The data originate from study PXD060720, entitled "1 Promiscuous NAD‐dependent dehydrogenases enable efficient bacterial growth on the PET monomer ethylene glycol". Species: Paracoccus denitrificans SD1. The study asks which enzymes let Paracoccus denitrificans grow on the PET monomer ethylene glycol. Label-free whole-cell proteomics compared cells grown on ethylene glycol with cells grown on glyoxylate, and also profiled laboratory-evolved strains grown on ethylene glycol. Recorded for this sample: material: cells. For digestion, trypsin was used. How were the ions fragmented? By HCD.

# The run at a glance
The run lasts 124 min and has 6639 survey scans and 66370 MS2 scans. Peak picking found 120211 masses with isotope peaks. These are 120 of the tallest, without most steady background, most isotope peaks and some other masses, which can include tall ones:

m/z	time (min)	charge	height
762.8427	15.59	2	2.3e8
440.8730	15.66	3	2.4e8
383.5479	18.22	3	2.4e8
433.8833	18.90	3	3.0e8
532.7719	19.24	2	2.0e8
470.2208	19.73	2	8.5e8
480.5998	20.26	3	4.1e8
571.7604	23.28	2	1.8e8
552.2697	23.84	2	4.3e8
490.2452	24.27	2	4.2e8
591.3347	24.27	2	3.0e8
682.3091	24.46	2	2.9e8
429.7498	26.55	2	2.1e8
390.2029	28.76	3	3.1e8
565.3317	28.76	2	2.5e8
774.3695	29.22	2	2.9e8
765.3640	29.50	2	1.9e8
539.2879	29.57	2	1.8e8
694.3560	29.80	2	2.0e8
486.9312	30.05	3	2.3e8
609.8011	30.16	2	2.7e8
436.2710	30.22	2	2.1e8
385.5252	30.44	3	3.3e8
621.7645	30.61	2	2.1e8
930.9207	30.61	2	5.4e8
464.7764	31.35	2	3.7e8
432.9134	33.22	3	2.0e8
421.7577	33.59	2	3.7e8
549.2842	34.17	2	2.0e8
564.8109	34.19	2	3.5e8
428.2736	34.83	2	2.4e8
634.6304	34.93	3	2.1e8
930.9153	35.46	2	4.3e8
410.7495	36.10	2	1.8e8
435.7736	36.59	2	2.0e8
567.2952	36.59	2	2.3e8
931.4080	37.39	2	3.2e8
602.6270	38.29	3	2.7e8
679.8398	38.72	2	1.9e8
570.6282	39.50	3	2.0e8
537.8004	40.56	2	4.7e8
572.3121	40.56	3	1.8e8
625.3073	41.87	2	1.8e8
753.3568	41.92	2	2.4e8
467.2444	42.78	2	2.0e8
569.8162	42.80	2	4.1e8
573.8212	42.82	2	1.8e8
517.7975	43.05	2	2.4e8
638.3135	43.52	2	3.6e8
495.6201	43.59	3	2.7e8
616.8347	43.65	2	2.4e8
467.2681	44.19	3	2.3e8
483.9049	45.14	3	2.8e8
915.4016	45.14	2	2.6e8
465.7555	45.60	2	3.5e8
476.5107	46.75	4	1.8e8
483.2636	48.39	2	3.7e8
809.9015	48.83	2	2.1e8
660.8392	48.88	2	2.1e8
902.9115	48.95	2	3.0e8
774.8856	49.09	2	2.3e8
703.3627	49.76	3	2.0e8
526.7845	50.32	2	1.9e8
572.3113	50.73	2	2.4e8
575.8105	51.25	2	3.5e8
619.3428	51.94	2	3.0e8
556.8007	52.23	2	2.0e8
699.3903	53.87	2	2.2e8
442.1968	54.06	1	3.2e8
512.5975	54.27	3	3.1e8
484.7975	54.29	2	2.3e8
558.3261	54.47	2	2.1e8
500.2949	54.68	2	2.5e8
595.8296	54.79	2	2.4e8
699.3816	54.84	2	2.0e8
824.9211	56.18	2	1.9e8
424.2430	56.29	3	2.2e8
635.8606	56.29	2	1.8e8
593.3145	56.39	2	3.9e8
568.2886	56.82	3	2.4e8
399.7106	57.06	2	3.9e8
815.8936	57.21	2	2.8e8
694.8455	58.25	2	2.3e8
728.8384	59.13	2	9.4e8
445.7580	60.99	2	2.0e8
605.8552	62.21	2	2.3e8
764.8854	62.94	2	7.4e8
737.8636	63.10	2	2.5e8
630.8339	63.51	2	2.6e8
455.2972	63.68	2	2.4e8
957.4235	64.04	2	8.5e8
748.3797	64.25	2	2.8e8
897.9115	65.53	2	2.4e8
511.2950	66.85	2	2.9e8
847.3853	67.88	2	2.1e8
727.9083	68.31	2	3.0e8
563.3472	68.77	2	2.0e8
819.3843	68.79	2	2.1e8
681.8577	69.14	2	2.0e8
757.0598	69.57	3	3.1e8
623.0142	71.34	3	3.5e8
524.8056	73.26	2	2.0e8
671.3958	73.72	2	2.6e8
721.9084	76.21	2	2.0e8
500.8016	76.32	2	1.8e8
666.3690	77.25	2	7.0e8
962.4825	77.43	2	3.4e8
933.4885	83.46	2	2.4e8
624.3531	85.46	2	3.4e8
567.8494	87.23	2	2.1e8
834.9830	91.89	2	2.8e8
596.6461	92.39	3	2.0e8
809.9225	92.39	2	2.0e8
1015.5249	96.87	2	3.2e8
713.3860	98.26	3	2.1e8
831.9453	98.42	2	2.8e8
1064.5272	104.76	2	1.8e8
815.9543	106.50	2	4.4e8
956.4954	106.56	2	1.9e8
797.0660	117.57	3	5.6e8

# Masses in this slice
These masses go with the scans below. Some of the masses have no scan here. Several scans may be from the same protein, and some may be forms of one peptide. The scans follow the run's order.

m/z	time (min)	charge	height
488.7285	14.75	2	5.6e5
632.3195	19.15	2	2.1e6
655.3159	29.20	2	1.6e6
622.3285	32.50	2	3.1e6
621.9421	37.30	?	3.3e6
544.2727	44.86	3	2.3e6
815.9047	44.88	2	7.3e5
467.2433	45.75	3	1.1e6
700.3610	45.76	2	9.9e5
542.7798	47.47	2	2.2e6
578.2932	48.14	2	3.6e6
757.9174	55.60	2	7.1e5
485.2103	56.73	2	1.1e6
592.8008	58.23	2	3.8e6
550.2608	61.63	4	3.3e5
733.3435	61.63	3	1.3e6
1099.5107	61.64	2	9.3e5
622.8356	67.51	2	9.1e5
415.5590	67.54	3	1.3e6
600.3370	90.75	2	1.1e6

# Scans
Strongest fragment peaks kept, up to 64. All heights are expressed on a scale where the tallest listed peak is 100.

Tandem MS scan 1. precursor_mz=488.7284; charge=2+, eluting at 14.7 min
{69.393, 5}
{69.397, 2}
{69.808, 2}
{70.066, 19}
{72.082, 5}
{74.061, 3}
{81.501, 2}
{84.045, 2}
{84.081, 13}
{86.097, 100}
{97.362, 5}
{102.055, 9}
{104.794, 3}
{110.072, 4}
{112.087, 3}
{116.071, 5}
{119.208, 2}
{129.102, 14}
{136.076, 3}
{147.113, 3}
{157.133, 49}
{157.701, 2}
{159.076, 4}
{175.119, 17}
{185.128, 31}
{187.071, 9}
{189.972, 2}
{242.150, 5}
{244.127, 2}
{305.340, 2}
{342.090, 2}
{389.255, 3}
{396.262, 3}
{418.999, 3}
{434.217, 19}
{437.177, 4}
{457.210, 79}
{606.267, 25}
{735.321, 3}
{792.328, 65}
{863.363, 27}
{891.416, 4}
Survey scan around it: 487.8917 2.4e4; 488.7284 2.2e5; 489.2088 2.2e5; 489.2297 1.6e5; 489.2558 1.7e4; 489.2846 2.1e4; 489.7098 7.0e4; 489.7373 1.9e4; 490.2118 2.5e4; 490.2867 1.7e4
Interpreted peaks:
84.045,imm(E-H2O)
86.097,imm(L/I)
102.055,imm(E)
112.087,imm(R-NH3)
157.133,a_2
159.076,internal-GE-CO
175.119,y_1
185.128,b_2
187.071,internal-GE
242.150,b_3
434.217,y_4
606.267,y_6
792.328,y_8
863.363,y_9
Call: LAGEGDAGMR
Match probability: 99%

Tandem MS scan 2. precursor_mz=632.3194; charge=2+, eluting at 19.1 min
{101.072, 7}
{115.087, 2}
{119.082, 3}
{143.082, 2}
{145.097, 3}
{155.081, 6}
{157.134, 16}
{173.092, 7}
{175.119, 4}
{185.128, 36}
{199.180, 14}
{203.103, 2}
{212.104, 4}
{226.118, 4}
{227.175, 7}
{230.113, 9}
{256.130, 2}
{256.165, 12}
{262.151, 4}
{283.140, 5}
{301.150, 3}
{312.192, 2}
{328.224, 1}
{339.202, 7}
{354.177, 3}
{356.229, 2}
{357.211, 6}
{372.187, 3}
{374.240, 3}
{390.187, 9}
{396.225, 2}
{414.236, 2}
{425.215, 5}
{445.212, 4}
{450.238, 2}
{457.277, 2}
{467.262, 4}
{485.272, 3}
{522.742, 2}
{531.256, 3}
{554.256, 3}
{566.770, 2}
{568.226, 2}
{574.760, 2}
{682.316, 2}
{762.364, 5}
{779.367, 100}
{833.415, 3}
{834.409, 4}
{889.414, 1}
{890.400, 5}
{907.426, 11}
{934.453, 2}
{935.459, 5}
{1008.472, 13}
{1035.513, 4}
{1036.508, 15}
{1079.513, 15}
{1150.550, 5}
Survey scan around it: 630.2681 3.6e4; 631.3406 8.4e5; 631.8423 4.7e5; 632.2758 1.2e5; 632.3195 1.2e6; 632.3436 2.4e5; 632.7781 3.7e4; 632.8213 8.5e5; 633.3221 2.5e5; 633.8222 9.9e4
Interpreted peaks:
101.072,imm(Q)
115.087,internal-AA-CO
143.082,internal-AA
145.097,internal-AT-CO
155.081,internal-AT-H2O
157.134,a_2
173.092,internal-AT
175.119,y_1
185.128,b_2
212.104,internal-TQ-H2O
226.118,internal-QP
230.113,internal-TQ
256.165,b_3
262.151,y_2
283.140,internal-ATQ-H2O
301.150,internal-ATQ
339.202,b_4-H2O
354.177,internal-QPQ
357.211,b_4
372.187,internal-AATQ
390.187,y_6^2+
425.215,y_3
445.212,y_7-H2O^2+
457.277,a_5
467.262,b_5-H2O
485.272,b_5
531.256,y_9-H2O^2+
554.256,y_4
566.770,y_10-H2O^2+
682.316,y_5
779.367,y_6
889.414,y_7-H2O
890.400,y_7-NH3
907.426,y_7
1008.472,y_8
1079.513,y_9
1150.550,y_10
Call: LAATQPQEYSR
Match probability: 99%

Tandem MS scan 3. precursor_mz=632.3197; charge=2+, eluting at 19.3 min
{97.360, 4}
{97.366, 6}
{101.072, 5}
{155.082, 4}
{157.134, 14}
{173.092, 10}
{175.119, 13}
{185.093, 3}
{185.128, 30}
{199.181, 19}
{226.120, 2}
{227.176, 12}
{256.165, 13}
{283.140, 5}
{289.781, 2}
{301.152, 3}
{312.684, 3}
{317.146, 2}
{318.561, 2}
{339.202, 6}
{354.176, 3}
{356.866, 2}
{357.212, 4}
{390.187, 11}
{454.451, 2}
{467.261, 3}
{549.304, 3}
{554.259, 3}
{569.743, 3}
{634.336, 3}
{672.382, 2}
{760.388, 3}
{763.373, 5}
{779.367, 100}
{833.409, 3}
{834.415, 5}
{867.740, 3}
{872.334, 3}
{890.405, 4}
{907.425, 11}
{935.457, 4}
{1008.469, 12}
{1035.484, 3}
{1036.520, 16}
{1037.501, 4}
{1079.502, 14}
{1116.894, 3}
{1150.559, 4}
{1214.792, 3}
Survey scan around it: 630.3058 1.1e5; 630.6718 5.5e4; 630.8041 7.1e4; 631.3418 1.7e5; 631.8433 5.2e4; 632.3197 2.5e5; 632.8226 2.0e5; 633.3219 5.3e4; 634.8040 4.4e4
Same precursor as scan 2 and at about the same time. Shared peaks include that scan's b_4, y_1, y_4, y_6, y_6^2+, y_7, y_8 and y_9.
Interpreted peaks:
101.072,imm(Q)
155.082,internal-AT-H2O
157.134,a_2
173.092,internal-AT
175.119,y_1
185.128,b_2
226.120,internal-QP
256.165,b_3
283.140,internal-ATQ-H2O
301.152,internal-ATQ
339.202,b_4-H2O
354.176,internal-QPQ
357.212,b_4
390.187,y_6^2+
467.261,b_5-H2O
554.259,y_4
779.367,y_6
890.405,y_7-NH3
907.425,y_7
1008.469,y_8
1079.502,y_9
Call: LAATQPQEYSR
Match probability: 99%

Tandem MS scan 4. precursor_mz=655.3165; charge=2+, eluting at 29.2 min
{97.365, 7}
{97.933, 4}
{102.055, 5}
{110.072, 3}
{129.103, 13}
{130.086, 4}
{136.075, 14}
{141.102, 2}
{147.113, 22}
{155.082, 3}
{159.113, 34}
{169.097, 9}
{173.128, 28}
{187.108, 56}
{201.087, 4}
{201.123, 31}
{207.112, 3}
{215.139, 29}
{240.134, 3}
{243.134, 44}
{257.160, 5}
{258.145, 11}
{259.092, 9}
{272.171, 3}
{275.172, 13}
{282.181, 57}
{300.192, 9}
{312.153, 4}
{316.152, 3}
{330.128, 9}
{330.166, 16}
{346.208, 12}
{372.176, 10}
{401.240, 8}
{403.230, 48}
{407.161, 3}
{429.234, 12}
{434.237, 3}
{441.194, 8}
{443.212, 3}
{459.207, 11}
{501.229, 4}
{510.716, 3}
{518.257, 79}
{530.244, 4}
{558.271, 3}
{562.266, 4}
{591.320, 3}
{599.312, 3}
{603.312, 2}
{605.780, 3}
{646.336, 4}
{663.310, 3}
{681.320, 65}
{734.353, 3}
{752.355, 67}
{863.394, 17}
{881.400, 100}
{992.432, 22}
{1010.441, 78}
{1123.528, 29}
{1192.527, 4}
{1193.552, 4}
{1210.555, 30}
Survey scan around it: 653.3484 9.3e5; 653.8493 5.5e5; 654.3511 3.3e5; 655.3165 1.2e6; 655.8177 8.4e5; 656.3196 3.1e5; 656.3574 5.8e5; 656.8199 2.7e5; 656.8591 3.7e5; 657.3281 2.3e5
Interpreted peaks:
102.055,imm(E)
129.103,y_1-H2O
130.086,y_1-NH3
136.075,imm(Y)
147.113,y_1
159.113,a_2
169.097,b_2-H2O
173.128,internal-SL-CO
187.108,b_2
201.087,internal-EA
201.123,internal-SL
215.139,internal-LE-CO
243.134,internal-LE
257.160,y_2-H2O
258.145,y_2-NH3
259.092,internal-EE
275.172,y_2
282.181,b_3-H2O
300.192,b_3
312.153,internal-SLE-H2O
330.128,internal-EEA
330.166,internal-SLE
346.208,y_3
372.176,internal-LEE
401.240,a_4
403.230,y_4
429.234,b_4
443.212,internal-LEEA
459.207,internal-SLEE
501.229,y_5-NH3
518.257,y_5
562.266,y_10^2+
605.780,y_11^2+
681.320,y_6
752.355,y_7
863.394,y_8-H2O
881.400,y_8
992.432,y_9-H2O
1010.441,y_9
1123.528,y_10
1210.555,y_11
Call: VSLEEAYN[Deamidated]GAQK
Match probability: 99%

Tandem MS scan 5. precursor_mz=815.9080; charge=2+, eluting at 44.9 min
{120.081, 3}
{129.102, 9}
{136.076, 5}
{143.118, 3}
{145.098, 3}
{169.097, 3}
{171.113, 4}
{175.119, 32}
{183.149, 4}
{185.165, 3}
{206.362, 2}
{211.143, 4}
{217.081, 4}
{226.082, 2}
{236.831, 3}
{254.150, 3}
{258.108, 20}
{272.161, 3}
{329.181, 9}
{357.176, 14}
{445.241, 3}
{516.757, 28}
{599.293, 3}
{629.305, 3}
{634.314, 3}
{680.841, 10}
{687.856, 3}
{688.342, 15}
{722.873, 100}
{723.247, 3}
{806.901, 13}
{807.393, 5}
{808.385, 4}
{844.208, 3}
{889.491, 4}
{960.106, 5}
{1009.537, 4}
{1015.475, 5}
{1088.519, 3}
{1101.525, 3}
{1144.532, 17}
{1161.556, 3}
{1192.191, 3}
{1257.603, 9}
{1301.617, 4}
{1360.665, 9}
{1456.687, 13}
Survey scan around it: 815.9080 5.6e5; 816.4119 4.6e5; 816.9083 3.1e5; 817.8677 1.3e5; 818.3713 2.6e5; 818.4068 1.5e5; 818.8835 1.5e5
Interpreted peaks:
143.118,internal-AV-CO
171.113,internal-AV
175.119,y_1
254.150,internal-PGV
258.108,b_3
329.181,a_4
357.176,b_4
516.757,y_9^2+
629.305,y_11-NH3^2+
688.342,y_6
722.873,y_13^2+
806.901,precursor-H2O^2+
807.393,precursor-NH3^2+
1015.475,y_9-NH3
1144.532,y_10-NH3
1161.556,y_10
1257.603,y_11-NH3
1456.687,b_14
Call: ADAVIEGMRPGVMER
Match probability: 99%

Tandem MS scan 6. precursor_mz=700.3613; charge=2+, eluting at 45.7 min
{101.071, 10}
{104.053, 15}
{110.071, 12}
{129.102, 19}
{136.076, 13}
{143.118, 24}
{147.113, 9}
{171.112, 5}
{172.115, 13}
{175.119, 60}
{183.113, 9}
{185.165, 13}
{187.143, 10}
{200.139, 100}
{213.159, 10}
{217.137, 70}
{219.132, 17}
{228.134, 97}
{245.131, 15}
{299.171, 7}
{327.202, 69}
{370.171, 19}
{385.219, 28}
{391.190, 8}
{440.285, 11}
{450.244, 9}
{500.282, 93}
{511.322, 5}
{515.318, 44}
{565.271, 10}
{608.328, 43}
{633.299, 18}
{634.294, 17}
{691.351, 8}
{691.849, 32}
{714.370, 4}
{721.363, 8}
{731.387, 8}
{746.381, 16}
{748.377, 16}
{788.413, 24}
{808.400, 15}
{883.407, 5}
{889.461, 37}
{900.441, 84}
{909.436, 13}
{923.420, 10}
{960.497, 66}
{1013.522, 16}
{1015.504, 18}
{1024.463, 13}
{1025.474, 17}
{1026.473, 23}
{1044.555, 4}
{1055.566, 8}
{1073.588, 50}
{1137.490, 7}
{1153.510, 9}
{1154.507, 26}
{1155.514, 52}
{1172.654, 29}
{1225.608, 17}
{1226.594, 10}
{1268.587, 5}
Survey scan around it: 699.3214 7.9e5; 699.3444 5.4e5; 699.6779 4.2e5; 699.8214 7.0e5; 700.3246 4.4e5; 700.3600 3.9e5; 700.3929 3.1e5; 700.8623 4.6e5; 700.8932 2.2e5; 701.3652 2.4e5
Interpreted peaks:
175.119,y_1
370.171,y_3-NH3
385.219,b_3
500.282,y_4
691.351,precursor-H2O^2+
691.849,precursor-NH3^2+
714.370,b_6
883.407,b_8-NH3
900.441,b_8
1013.522,b_9
1015.504,y_9
1225.608,b_11
1226.594,y_11-NH3
Call: RLDLSEADLPDR
Match probability: 90%
Apparently also in the isolation window: LRMNIDASSSTDSGVDFGAR/3 at m/z 700.33, with y_4 450.244, y_5 565.271, y_7 721.363, y_9 923.420, y_10 1024.463

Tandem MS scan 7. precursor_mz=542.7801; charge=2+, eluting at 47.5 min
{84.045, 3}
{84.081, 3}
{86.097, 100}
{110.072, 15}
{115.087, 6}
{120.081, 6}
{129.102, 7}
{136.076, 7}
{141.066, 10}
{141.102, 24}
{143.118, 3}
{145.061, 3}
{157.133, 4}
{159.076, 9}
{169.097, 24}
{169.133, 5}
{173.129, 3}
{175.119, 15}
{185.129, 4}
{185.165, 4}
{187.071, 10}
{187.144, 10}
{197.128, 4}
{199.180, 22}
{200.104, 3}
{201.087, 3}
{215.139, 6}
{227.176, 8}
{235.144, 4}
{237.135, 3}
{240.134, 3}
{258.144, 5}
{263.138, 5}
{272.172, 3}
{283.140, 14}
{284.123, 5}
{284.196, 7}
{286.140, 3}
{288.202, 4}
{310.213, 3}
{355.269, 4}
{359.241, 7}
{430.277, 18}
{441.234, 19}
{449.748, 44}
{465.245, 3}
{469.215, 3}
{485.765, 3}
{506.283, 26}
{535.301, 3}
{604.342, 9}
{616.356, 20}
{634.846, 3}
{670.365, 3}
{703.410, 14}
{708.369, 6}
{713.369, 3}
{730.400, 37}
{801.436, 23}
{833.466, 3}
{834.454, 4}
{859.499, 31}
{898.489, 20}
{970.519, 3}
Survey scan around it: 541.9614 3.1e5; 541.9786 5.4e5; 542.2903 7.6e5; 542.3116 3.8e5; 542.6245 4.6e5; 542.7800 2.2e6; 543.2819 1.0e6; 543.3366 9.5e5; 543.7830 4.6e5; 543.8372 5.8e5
Interpreted peaks:
86.097,imm(L/I)
141.102,internal-PA-CO
157.133,internal-AL-CO
159.076,a_2
169.097,internal-PA
175.119,y_1
185.129,internal-AL
187.071,b_2
283.140,internal-PAN
284.123,b_3
288.202,y_2
359.241,y_3
430.277,y_4
441.234,y_8-NH3^2+
449.748,y_8^2+
616.356,y_5
713.369,y_6-NH3
730.400,y_6
801.436,y_7
898.489,y_8
Call: ADPANWAALR
Match probability: 99%
Apparently also in the isolation window: LIGVVSTAVAR/2 at m/z 543.34, with b_2 227.176, b_3 284.196, y_6 604.342, y_7 703.410, y_9 859.499

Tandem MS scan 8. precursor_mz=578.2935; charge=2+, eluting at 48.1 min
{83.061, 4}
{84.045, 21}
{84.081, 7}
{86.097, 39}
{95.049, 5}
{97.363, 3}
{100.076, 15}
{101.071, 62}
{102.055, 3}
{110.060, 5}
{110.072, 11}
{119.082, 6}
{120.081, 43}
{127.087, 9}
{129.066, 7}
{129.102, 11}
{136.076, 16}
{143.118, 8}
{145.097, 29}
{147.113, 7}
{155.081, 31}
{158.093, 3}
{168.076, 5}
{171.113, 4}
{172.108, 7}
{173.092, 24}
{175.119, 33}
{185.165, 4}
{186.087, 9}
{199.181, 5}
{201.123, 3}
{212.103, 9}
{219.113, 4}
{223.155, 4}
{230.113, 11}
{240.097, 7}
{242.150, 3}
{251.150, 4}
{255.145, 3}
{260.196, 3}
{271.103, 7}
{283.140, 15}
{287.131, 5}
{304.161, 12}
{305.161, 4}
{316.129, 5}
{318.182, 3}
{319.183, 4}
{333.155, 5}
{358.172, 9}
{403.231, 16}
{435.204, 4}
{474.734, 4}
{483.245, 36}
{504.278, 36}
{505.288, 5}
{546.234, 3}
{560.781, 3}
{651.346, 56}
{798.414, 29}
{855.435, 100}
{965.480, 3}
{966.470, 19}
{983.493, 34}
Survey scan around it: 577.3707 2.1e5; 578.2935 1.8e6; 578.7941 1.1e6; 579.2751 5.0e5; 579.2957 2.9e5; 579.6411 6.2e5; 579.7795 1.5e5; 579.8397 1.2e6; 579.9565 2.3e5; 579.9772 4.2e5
Interpreted peaks:
84.045,imm(E-H2O)
101.071,imm(Q)
102.055,imm(E)
120.081,imm(F)
145.097,a_2
155.081,b_2-H2O
158.093,y_1-NH3
173.092,b_2
175.119,y_1
186.087,internal-QG
201.123,internal-TV
212.103,internal-TQ-H2O
230.113,internal-TQ
283.140,b_3-H2O
287.131,y_2-NH3
304.161,y_2
333.155,internal-QGF
358.172,b_4
403.231,y_3
483.245,y_8-H2O^2+
504.278,y_4
651.346,y_5
798.414,y_6
855.435,y_7
965.480,y_8-H2O
966.470,y_8-NH3
983.493,y_8
Call: ATQGFFTVER
Match probability: 99%

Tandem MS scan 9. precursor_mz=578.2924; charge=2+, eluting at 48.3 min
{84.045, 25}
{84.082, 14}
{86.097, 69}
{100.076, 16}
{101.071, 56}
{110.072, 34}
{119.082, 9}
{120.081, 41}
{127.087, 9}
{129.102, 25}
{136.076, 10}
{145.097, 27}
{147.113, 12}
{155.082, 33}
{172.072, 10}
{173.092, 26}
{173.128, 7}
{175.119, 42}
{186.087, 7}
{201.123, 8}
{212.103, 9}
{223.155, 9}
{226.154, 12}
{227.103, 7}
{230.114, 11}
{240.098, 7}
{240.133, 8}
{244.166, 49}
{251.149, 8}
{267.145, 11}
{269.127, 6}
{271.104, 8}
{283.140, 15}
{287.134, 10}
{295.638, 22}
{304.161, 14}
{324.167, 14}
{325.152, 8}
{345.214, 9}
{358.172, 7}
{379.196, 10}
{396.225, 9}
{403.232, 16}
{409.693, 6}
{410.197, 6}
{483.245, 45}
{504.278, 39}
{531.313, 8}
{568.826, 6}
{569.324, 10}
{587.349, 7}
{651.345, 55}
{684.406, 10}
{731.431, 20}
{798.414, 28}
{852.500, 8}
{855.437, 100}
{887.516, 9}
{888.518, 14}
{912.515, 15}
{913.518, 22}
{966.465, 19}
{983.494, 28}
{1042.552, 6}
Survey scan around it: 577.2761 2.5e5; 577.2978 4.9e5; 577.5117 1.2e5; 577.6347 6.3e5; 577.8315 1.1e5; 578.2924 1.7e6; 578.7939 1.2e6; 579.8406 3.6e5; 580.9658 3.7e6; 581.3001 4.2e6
The same precursor as scan 8 and at about the same time. Shared peaks include that scan's y_1, y_2, y_3, y_4, y_5, y_6, y_7 and y_8.
Interpreted peaks:
84.045,imm(E-H2O)
101.071,imm(Q)
120.081,imm(F)
145.097,a_2
155.082,b_2-H2O
173.092,b_2
173.128,internal-TV-CO
175.119,y_1
186.087,internal-QG
201.123,internal-TV
212.103,internal-TQ-H2O
230.114,internal-TQ
283.140,b_3-H2O
287.134,y_2-NH3
304.161,y_2
358.172,b_4
403.232,y_3
483.245,y_8-H2O^2+
504.278,y_4
651.345,y_5
798.414,y_6
855.437,y_7
966.465,y_8-NH3
983.494,y_8
Call: ATQGFFTVER
Match probability: 99%

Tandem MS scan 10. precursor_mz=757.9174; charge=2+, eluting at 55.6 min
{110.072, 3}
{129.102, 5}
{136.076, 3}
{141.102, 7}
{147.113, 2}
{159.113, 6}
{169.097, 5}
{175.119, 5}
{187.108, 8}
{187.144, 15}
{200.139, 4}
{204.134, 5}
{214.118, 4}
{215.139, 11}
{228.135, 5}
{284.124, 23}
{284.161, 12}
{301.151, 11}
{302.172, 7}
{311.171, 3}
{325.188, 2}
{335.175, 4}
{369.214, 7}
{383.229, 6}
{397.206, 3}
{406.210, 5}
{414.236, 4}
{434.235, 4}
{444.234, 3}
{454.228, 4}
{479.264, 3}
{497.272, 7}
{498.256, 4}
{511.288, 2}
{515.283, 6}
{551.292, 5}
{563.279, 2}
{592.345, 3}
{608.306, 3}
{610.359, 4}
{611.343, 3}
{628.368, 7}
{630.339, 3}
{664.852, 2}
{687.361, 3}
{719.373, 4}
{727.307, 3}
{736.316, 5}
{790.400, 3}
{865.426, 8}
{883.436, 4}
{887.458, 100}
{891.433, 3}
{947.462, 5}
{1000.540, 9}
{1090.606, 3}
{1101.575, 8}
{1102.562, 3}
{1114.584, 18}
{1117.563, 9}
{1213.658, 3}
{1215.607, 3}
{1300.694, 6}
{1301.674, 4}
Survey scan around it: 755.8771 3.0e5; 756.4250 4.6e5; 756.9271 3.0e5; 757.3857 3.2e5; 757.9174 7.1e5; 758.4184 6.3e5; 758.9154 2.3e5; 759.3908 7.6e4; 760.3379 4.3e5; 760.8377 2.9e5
Interpreted peaks:
141.102,internal-PA-CO
159.113,internal-SV-CO
169.097,internal-PA
175.119,y_1
187.108,internal-SV
187.144,a_2
200.139,internal-NI-CO
214.118,internal-VN
215.139,b_2
228.135,internal-NI
284.161,b_3-H2O
301.151,internal-SVN
302.172,b_3
325.188,internal-NIP
383.229,b_4-H2O
414.236,internal-LSVN
434.235,y_4
444.234,y_9^2+
454.228,internal-PAGVE
497.272,b_5-H2O
498.256,b_5-NH3
515.283,b_5
563.279,y_5
610.359,b_6-H2O
611.343,b_6-NH3
628.368,b_6
719.373,y_7
790.400,y_8
887.458,y_9
1000.540,y_10
1114.584,y_11
1213.658,y_12
1300.694,y_13
Call: TLSVNIPAGVETGTR
Match probability: 90%

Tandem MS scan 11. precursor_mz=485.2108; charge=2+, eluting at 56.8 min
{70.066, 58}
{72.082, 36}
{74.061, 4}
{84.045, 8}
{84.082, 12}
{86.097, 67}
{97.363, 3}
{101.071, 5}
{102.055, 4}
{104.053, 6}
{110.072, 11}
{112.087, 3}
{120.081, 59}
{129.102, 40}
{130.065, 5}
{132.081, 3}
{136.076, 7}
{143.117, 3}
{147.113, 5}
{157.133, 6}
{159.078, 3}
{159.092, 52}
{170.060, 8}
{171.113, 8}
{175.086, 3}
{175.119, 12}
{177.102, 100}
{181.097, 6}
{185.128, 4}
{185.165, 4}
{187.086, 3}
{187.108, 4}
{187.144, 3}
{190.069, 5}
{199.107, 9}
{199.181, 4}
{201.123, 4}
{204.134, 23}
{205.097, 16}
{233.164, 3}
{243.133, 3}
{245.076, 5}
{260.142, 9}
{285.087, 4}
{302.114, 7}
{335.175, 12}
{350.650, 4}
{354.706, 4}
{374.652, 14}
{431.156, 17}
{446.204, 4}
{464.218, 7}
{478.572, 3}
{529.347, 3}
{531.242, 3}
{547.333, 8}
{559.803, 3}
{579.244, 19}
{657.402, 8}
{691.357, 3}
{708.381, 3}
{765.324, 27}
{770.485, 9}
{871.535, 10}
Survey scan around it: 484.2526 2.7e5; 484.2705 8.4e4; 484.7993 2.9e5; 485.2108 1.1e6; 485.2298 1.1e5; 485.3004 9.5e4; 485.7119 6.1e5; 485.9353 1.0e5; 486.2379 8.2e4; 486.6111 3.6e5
Interpreted peaks:
84.045,imm(E-H2O)
84.082,imm(K-NH3)
102.055,imm(E)
104.053,imm(M)
120.081,imm(F)
159.092,imm(W)
177.102,a_2
187.086,b_2-H2O
187.108,y_2-NH3
204.134,y_2
205.097,b_2
245.076,internal-DE
260.142,internal-MK
302.114,internal-WD
335.175,y_3
374.652,y_6-NH3^2+
431.156,internal-WDE
446.204,y_4-H2O
464.218,y_4
579.244,y_5
765.324,y_6
Call: GFWDEMKG
Match probability: 99%

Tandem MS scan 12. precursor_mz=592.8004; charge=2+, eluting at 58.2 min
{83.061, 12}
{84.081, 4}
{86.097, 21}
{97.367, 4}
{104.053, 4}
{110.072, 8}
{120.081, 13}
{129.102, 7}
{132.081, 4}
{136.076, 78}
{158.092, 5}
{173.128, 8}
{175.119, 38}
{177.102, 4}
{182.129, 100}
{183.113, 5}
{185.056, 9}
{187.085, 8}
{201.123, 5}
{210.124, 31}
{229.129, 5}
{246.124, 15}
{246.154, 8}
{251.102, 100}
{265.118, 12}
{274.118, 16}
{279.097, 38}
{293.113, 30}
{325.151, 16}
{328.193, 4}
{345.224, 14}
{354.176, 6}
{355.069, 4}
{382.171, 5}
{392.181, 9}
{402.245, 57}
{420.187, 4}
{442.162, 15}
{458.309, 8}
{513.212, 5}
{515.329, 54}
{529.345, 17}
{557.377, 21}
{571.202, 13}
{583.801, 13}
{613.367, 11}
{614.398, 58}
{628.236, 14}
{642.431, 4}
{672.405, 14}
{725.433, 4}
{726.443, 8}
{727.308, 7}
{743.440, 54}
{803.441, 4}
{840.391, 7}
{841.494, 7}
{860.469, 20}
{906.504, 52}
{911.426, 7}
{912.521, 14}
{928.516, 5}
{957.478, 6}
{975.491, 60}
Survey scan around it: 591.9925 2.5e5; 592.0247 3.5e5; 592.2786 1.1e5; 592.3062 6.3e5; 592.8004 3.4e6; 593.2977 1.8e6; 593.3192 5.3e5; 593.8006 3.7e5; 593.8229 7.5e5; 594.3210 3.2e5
Interpreted peaks:
86.097,imm(L/I)
136.076,imm(Y)
158.092,y_1-NH3
175.119,y_1
229.129,y_2-NH3
246.154,y_2
251.102,a_2
265.118,internal-YE-CO
279.097,b_2
293.113,internal-YE
345.224,y_3
392.181,internal-YEV
402.245,y_4
442.162,b_3
515.329,y_5
571.202,b_4
583.801,precursor-H2O^2+
614.398,y_6
725.433,y_7-H2O
743.440,y_7
906.504,y_8
Call: DYYEVLGVAR
Match probability: 99%

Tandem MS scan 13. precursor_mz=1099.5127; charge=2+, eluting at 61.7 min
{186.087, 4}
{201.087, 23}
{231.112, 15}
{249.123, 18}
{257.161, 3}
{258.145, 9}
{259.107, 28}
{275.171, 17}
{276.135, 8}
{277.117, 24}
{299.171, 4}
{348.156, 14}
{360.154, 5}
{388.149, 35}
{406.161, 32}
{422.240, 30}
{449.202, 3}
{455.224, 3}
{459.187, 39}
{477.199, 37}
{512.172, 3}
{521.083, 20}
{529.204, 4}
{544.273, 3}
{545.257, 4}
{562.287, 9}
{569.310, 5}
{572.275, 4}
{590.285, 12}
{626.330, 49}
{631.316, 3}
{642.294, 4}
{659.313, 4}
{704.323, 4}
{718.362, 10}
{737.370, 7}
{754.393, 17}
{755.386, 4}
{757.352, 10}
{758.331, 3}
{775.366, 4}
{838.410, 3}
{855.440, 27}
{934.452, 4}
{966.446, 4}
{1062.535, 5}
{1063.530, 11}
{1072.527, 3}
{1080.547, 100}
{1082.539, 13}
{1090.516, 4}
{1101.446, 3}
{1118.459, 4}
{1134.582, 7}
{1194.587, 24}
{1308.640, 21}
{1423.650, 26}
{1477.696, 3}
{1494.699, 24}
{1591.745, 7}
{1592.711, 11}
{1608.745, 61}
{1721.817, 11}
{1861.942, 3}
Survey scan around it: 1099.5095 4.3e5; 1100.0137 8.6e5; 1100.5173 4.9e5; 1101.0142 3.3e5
Interpreted peaks:
186.087,internal-NA
201.087,internal-EA
249.123,a_2
257.161,y_2-H2O
258.145,y_2-NH3
259.107,b_2-H2O
275.171,y_2
276.135,internal-FQ
277.117,b_2
299.171,internal-AIN
348.156,internal-FEA
388.149,b_3-H2O
406.161,b_3
422.240,y_3
449.202,a_4
455.224,internal-PQTQ
459.187,b_4-H2O
477.199,b_4
562.287,a_5
569.310,y_4
572.275,b_5-H2O
590.285,b_5
626.330,y_5
659.313,internal-PQTQGF
704.323,b_6
737.370,y_6-NH3
754.393,y_6
757.352,b_7-H2O
758.331,b_7-NH3
775.366,b_7
838.410,y_7-NH3
855.440,y_7
1062.535,y_9-H2O
1063.530,y_9-NH3
1080.547,y_9
1090.516,precursor-H2O^2+
1101.446,b_10-NH3
1118.459,b_10
1194.587,y_10
1308.640,y_11
1423.650,y_12
1477.696,y_13-NH3
1494.699,y_13
1608.745,y_14
1721.817,y_15
Call: EFEAINADNNPQTQGFFQK
Match probability: 99%

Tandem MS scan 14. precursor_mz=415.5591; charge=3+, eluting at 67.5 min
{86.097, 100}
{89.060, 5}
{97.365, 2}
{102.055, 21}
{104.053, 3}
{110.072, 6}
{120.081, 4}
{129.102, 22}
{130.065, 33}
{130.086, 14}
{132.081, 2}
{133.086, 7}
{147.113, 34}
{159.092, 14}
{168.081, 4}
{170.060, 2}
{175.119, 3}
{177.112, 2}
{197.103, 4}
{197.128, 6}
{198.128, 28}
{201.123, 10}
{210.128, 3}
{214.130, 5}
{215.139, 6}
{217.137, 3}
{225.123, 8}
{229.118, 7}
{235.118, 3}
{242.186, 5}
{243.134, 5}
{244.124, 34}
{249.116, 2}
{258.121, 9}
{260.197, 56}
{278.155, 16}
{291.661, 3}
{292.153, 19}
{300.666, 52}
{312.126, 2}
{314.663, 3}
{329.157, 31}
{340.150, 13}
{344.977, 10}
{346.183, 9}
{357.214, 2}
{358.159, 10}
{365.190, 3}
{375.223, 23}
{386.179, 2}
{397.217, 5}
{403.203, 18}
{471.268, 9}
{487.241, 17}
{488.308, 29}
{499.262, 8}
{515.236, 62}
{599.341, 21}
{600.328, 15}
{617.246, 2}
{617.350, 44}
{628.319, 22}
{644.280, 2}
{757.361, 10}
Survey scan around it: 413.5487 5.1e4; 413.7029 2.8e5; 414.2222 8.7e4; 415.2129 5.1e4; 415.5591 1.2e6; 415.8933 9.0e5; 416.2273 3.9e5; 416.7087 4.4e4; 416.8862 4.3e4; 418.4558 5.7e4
Interpreted peaks:
86.097,imm(L/I)
102.055,imm(E)
129.102,y_1-H2O
130.086,y_1-NH3
147.113,y_1
159.092,imm(W)
197.103,b_2-NH3
201.123,internal-LD-CO
214.130,b_2
215.139,internal-LE-CO
225.123,internal-LE-H2O
229.118,internal-LD
242.186,y_2-H2O
243.134,internal-LE
249.116,b_4-H2O^2+
258.121,b_4^2+
260.197,y_2
300.666,y_5-NH3^2+
312.126,b_3-NH3
314.663,b_5^2+
329.157,b_3
340.150,internal-ELD-H2O
357.214,y_3-H2O
358.159,internal-ELD
375.223,y_3
487.241,a_4
488.308,y_4
515.236,b_4
599.341,y_5-H2O
600.328,y_5-NH3
617.350,y_5
628.319,b_5
757.361,b_6
Call: GRDWLELDLK
Match probability: 99%

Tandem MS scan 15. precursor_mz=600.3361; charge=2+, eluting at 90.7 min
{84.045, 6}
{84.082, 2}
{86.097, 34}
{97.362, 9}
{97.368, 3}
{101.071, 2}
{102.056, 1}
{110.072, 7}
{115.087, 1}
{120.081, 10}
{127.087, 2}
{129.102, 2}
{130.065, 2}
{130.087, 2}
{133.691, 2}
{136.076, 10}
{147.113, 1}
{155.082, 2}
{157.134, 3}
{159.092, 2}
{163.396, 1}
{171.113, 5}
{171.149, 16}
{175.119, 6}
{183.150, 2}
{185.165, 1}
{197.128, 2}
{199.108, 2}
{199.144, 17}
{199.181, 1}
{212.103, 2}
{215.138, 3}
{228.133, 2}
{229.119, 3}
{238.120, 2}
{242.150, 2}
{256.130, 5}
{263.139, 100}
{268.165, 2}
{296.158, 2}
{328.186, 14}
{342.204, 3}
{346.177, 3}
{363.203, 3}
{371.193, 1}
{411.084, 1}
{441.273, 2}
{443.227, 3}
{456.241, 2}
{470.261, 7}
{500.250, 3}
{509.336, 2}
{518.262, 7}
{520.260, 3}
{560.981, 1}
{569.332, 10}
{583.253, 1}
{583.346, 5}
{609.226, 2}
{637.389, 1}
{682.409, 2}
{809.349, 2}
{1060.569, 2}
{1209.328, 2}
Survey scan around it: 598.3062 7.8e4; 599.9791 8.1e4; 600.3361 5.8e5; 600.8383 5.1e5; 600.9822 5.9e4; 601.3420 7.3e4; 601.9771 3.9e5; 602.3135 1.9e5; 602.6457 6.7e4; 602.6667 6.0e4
Interpreted peaks:
84.045,imm(E-H2O)
86.097,imm(L/I)
102.056,imm(E)
120.081,imm(F)
127.087,internal-GP-CO
155.082,internal-GP
171.113,internal-GI
171.149,a_2
199.108,internal-PT
199.144,b_2
228.133,internal-GIG
229.119,internal-VE
238.120,internal-GPT-H2O
242.150,internal-IAG
256.130,internal-GPT
263.139,y_2
268.165,internal-IGP
296.158,internal-PTP
328.186,b_3
342.204,internal-VEI
346.177,y_3-H2O
371.193,internal-EIAG
441.273,b_4
443.227,y_4-H2O
500.250,y_5-H2O
518.262,y_5
569.332,b_6
682.409,b_7
Call: VVEIAGIGPTPF
Match probability: 99%

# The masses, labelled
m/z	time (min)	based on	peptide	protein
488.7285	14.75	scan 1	LAGEGDAGMR	dnaJ
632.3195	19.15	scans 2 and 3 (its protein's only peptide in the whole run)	LAATQPQEYSR	DUF475 domain-containing protein (A1B442) (rests on one peptide)
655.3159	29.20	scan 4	VSLEEAYN[Deamidated]GAQK	dnaJ
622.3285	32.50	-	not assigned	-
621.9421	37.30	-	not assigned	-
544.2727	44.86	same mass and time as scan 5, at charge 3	ADAVIEGMRPGVMER	L-carnitine dehydratase/bile acid-inducible protein F (A1B9H6)
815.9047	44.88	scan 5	ADAVIEGMRPGVMER	L-carnitine dehydratase/bile acid-inducible protein F (A1B9H6)
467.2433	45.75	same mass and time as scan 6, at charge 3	RLDLSEADLPDR	L-carnitine dehydratase/bile acid-inducible protein F (A1B9H6)
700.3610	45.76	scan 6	RLDLSEADLPDR	L-carnitine dehydratase/bile acid-inducible protein F (A1B9H6)
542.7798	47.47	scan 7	ADPANWAALR	L-carnitine dehydratase/bile acid-inducible protein F (A1B9H6)
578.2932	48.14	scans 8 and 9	ATQGFFTVER	dnaJ
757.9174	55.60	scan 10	TLSVNIPAGVETGTR	dnaJ
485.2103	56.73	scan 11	GFWDEMKG	dnaJ
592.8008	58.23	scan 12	DYYEVLGVAR	dnaJ
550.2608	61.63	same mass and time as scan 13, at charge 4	EFEAINADNNPQTQGFFQK	dnaJ
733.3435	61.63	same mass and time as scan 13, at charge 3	EFEAINADNNPQTQGFFQK	dnaJ
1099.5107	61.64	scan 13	EFEAINADNNPQTQGFFQK	dnaJ
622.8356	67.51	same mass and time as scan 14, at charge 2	GRDWLELDLK	L-carnitine dehydratase/bile acid-inducible protein F (A1B9H6)
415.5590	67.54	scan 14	GRDWLELDLK	L-carnitine dehydratase/bile acid-inducible protein F (A1B9H6)
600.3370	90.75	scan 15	VVEIAGIGPTPF	L-carnitine dehydratase/bile acid-inducible protein F (A1B9H6)

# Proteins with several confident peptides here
- Scans 1, 4, 8, 9, 10, 11, 12 and 13: 7 peptides of Chaperone protein DnaJ (dnaJ, A1B4F0). These scans cover residues 5-14, 130-141, 179-188, 218-232, 235-244, 356-374 and 377-384 of its 384 residues.
- Scans 5, 6, 7, 14 and 15: 5 peptides of L-carnitine dehydratase/bile acid-inducible protein F (Pden_4104, A1B9H6). These scans cover residues 10-21, 55-64, 79-93 and 251-272 of its 353 residues.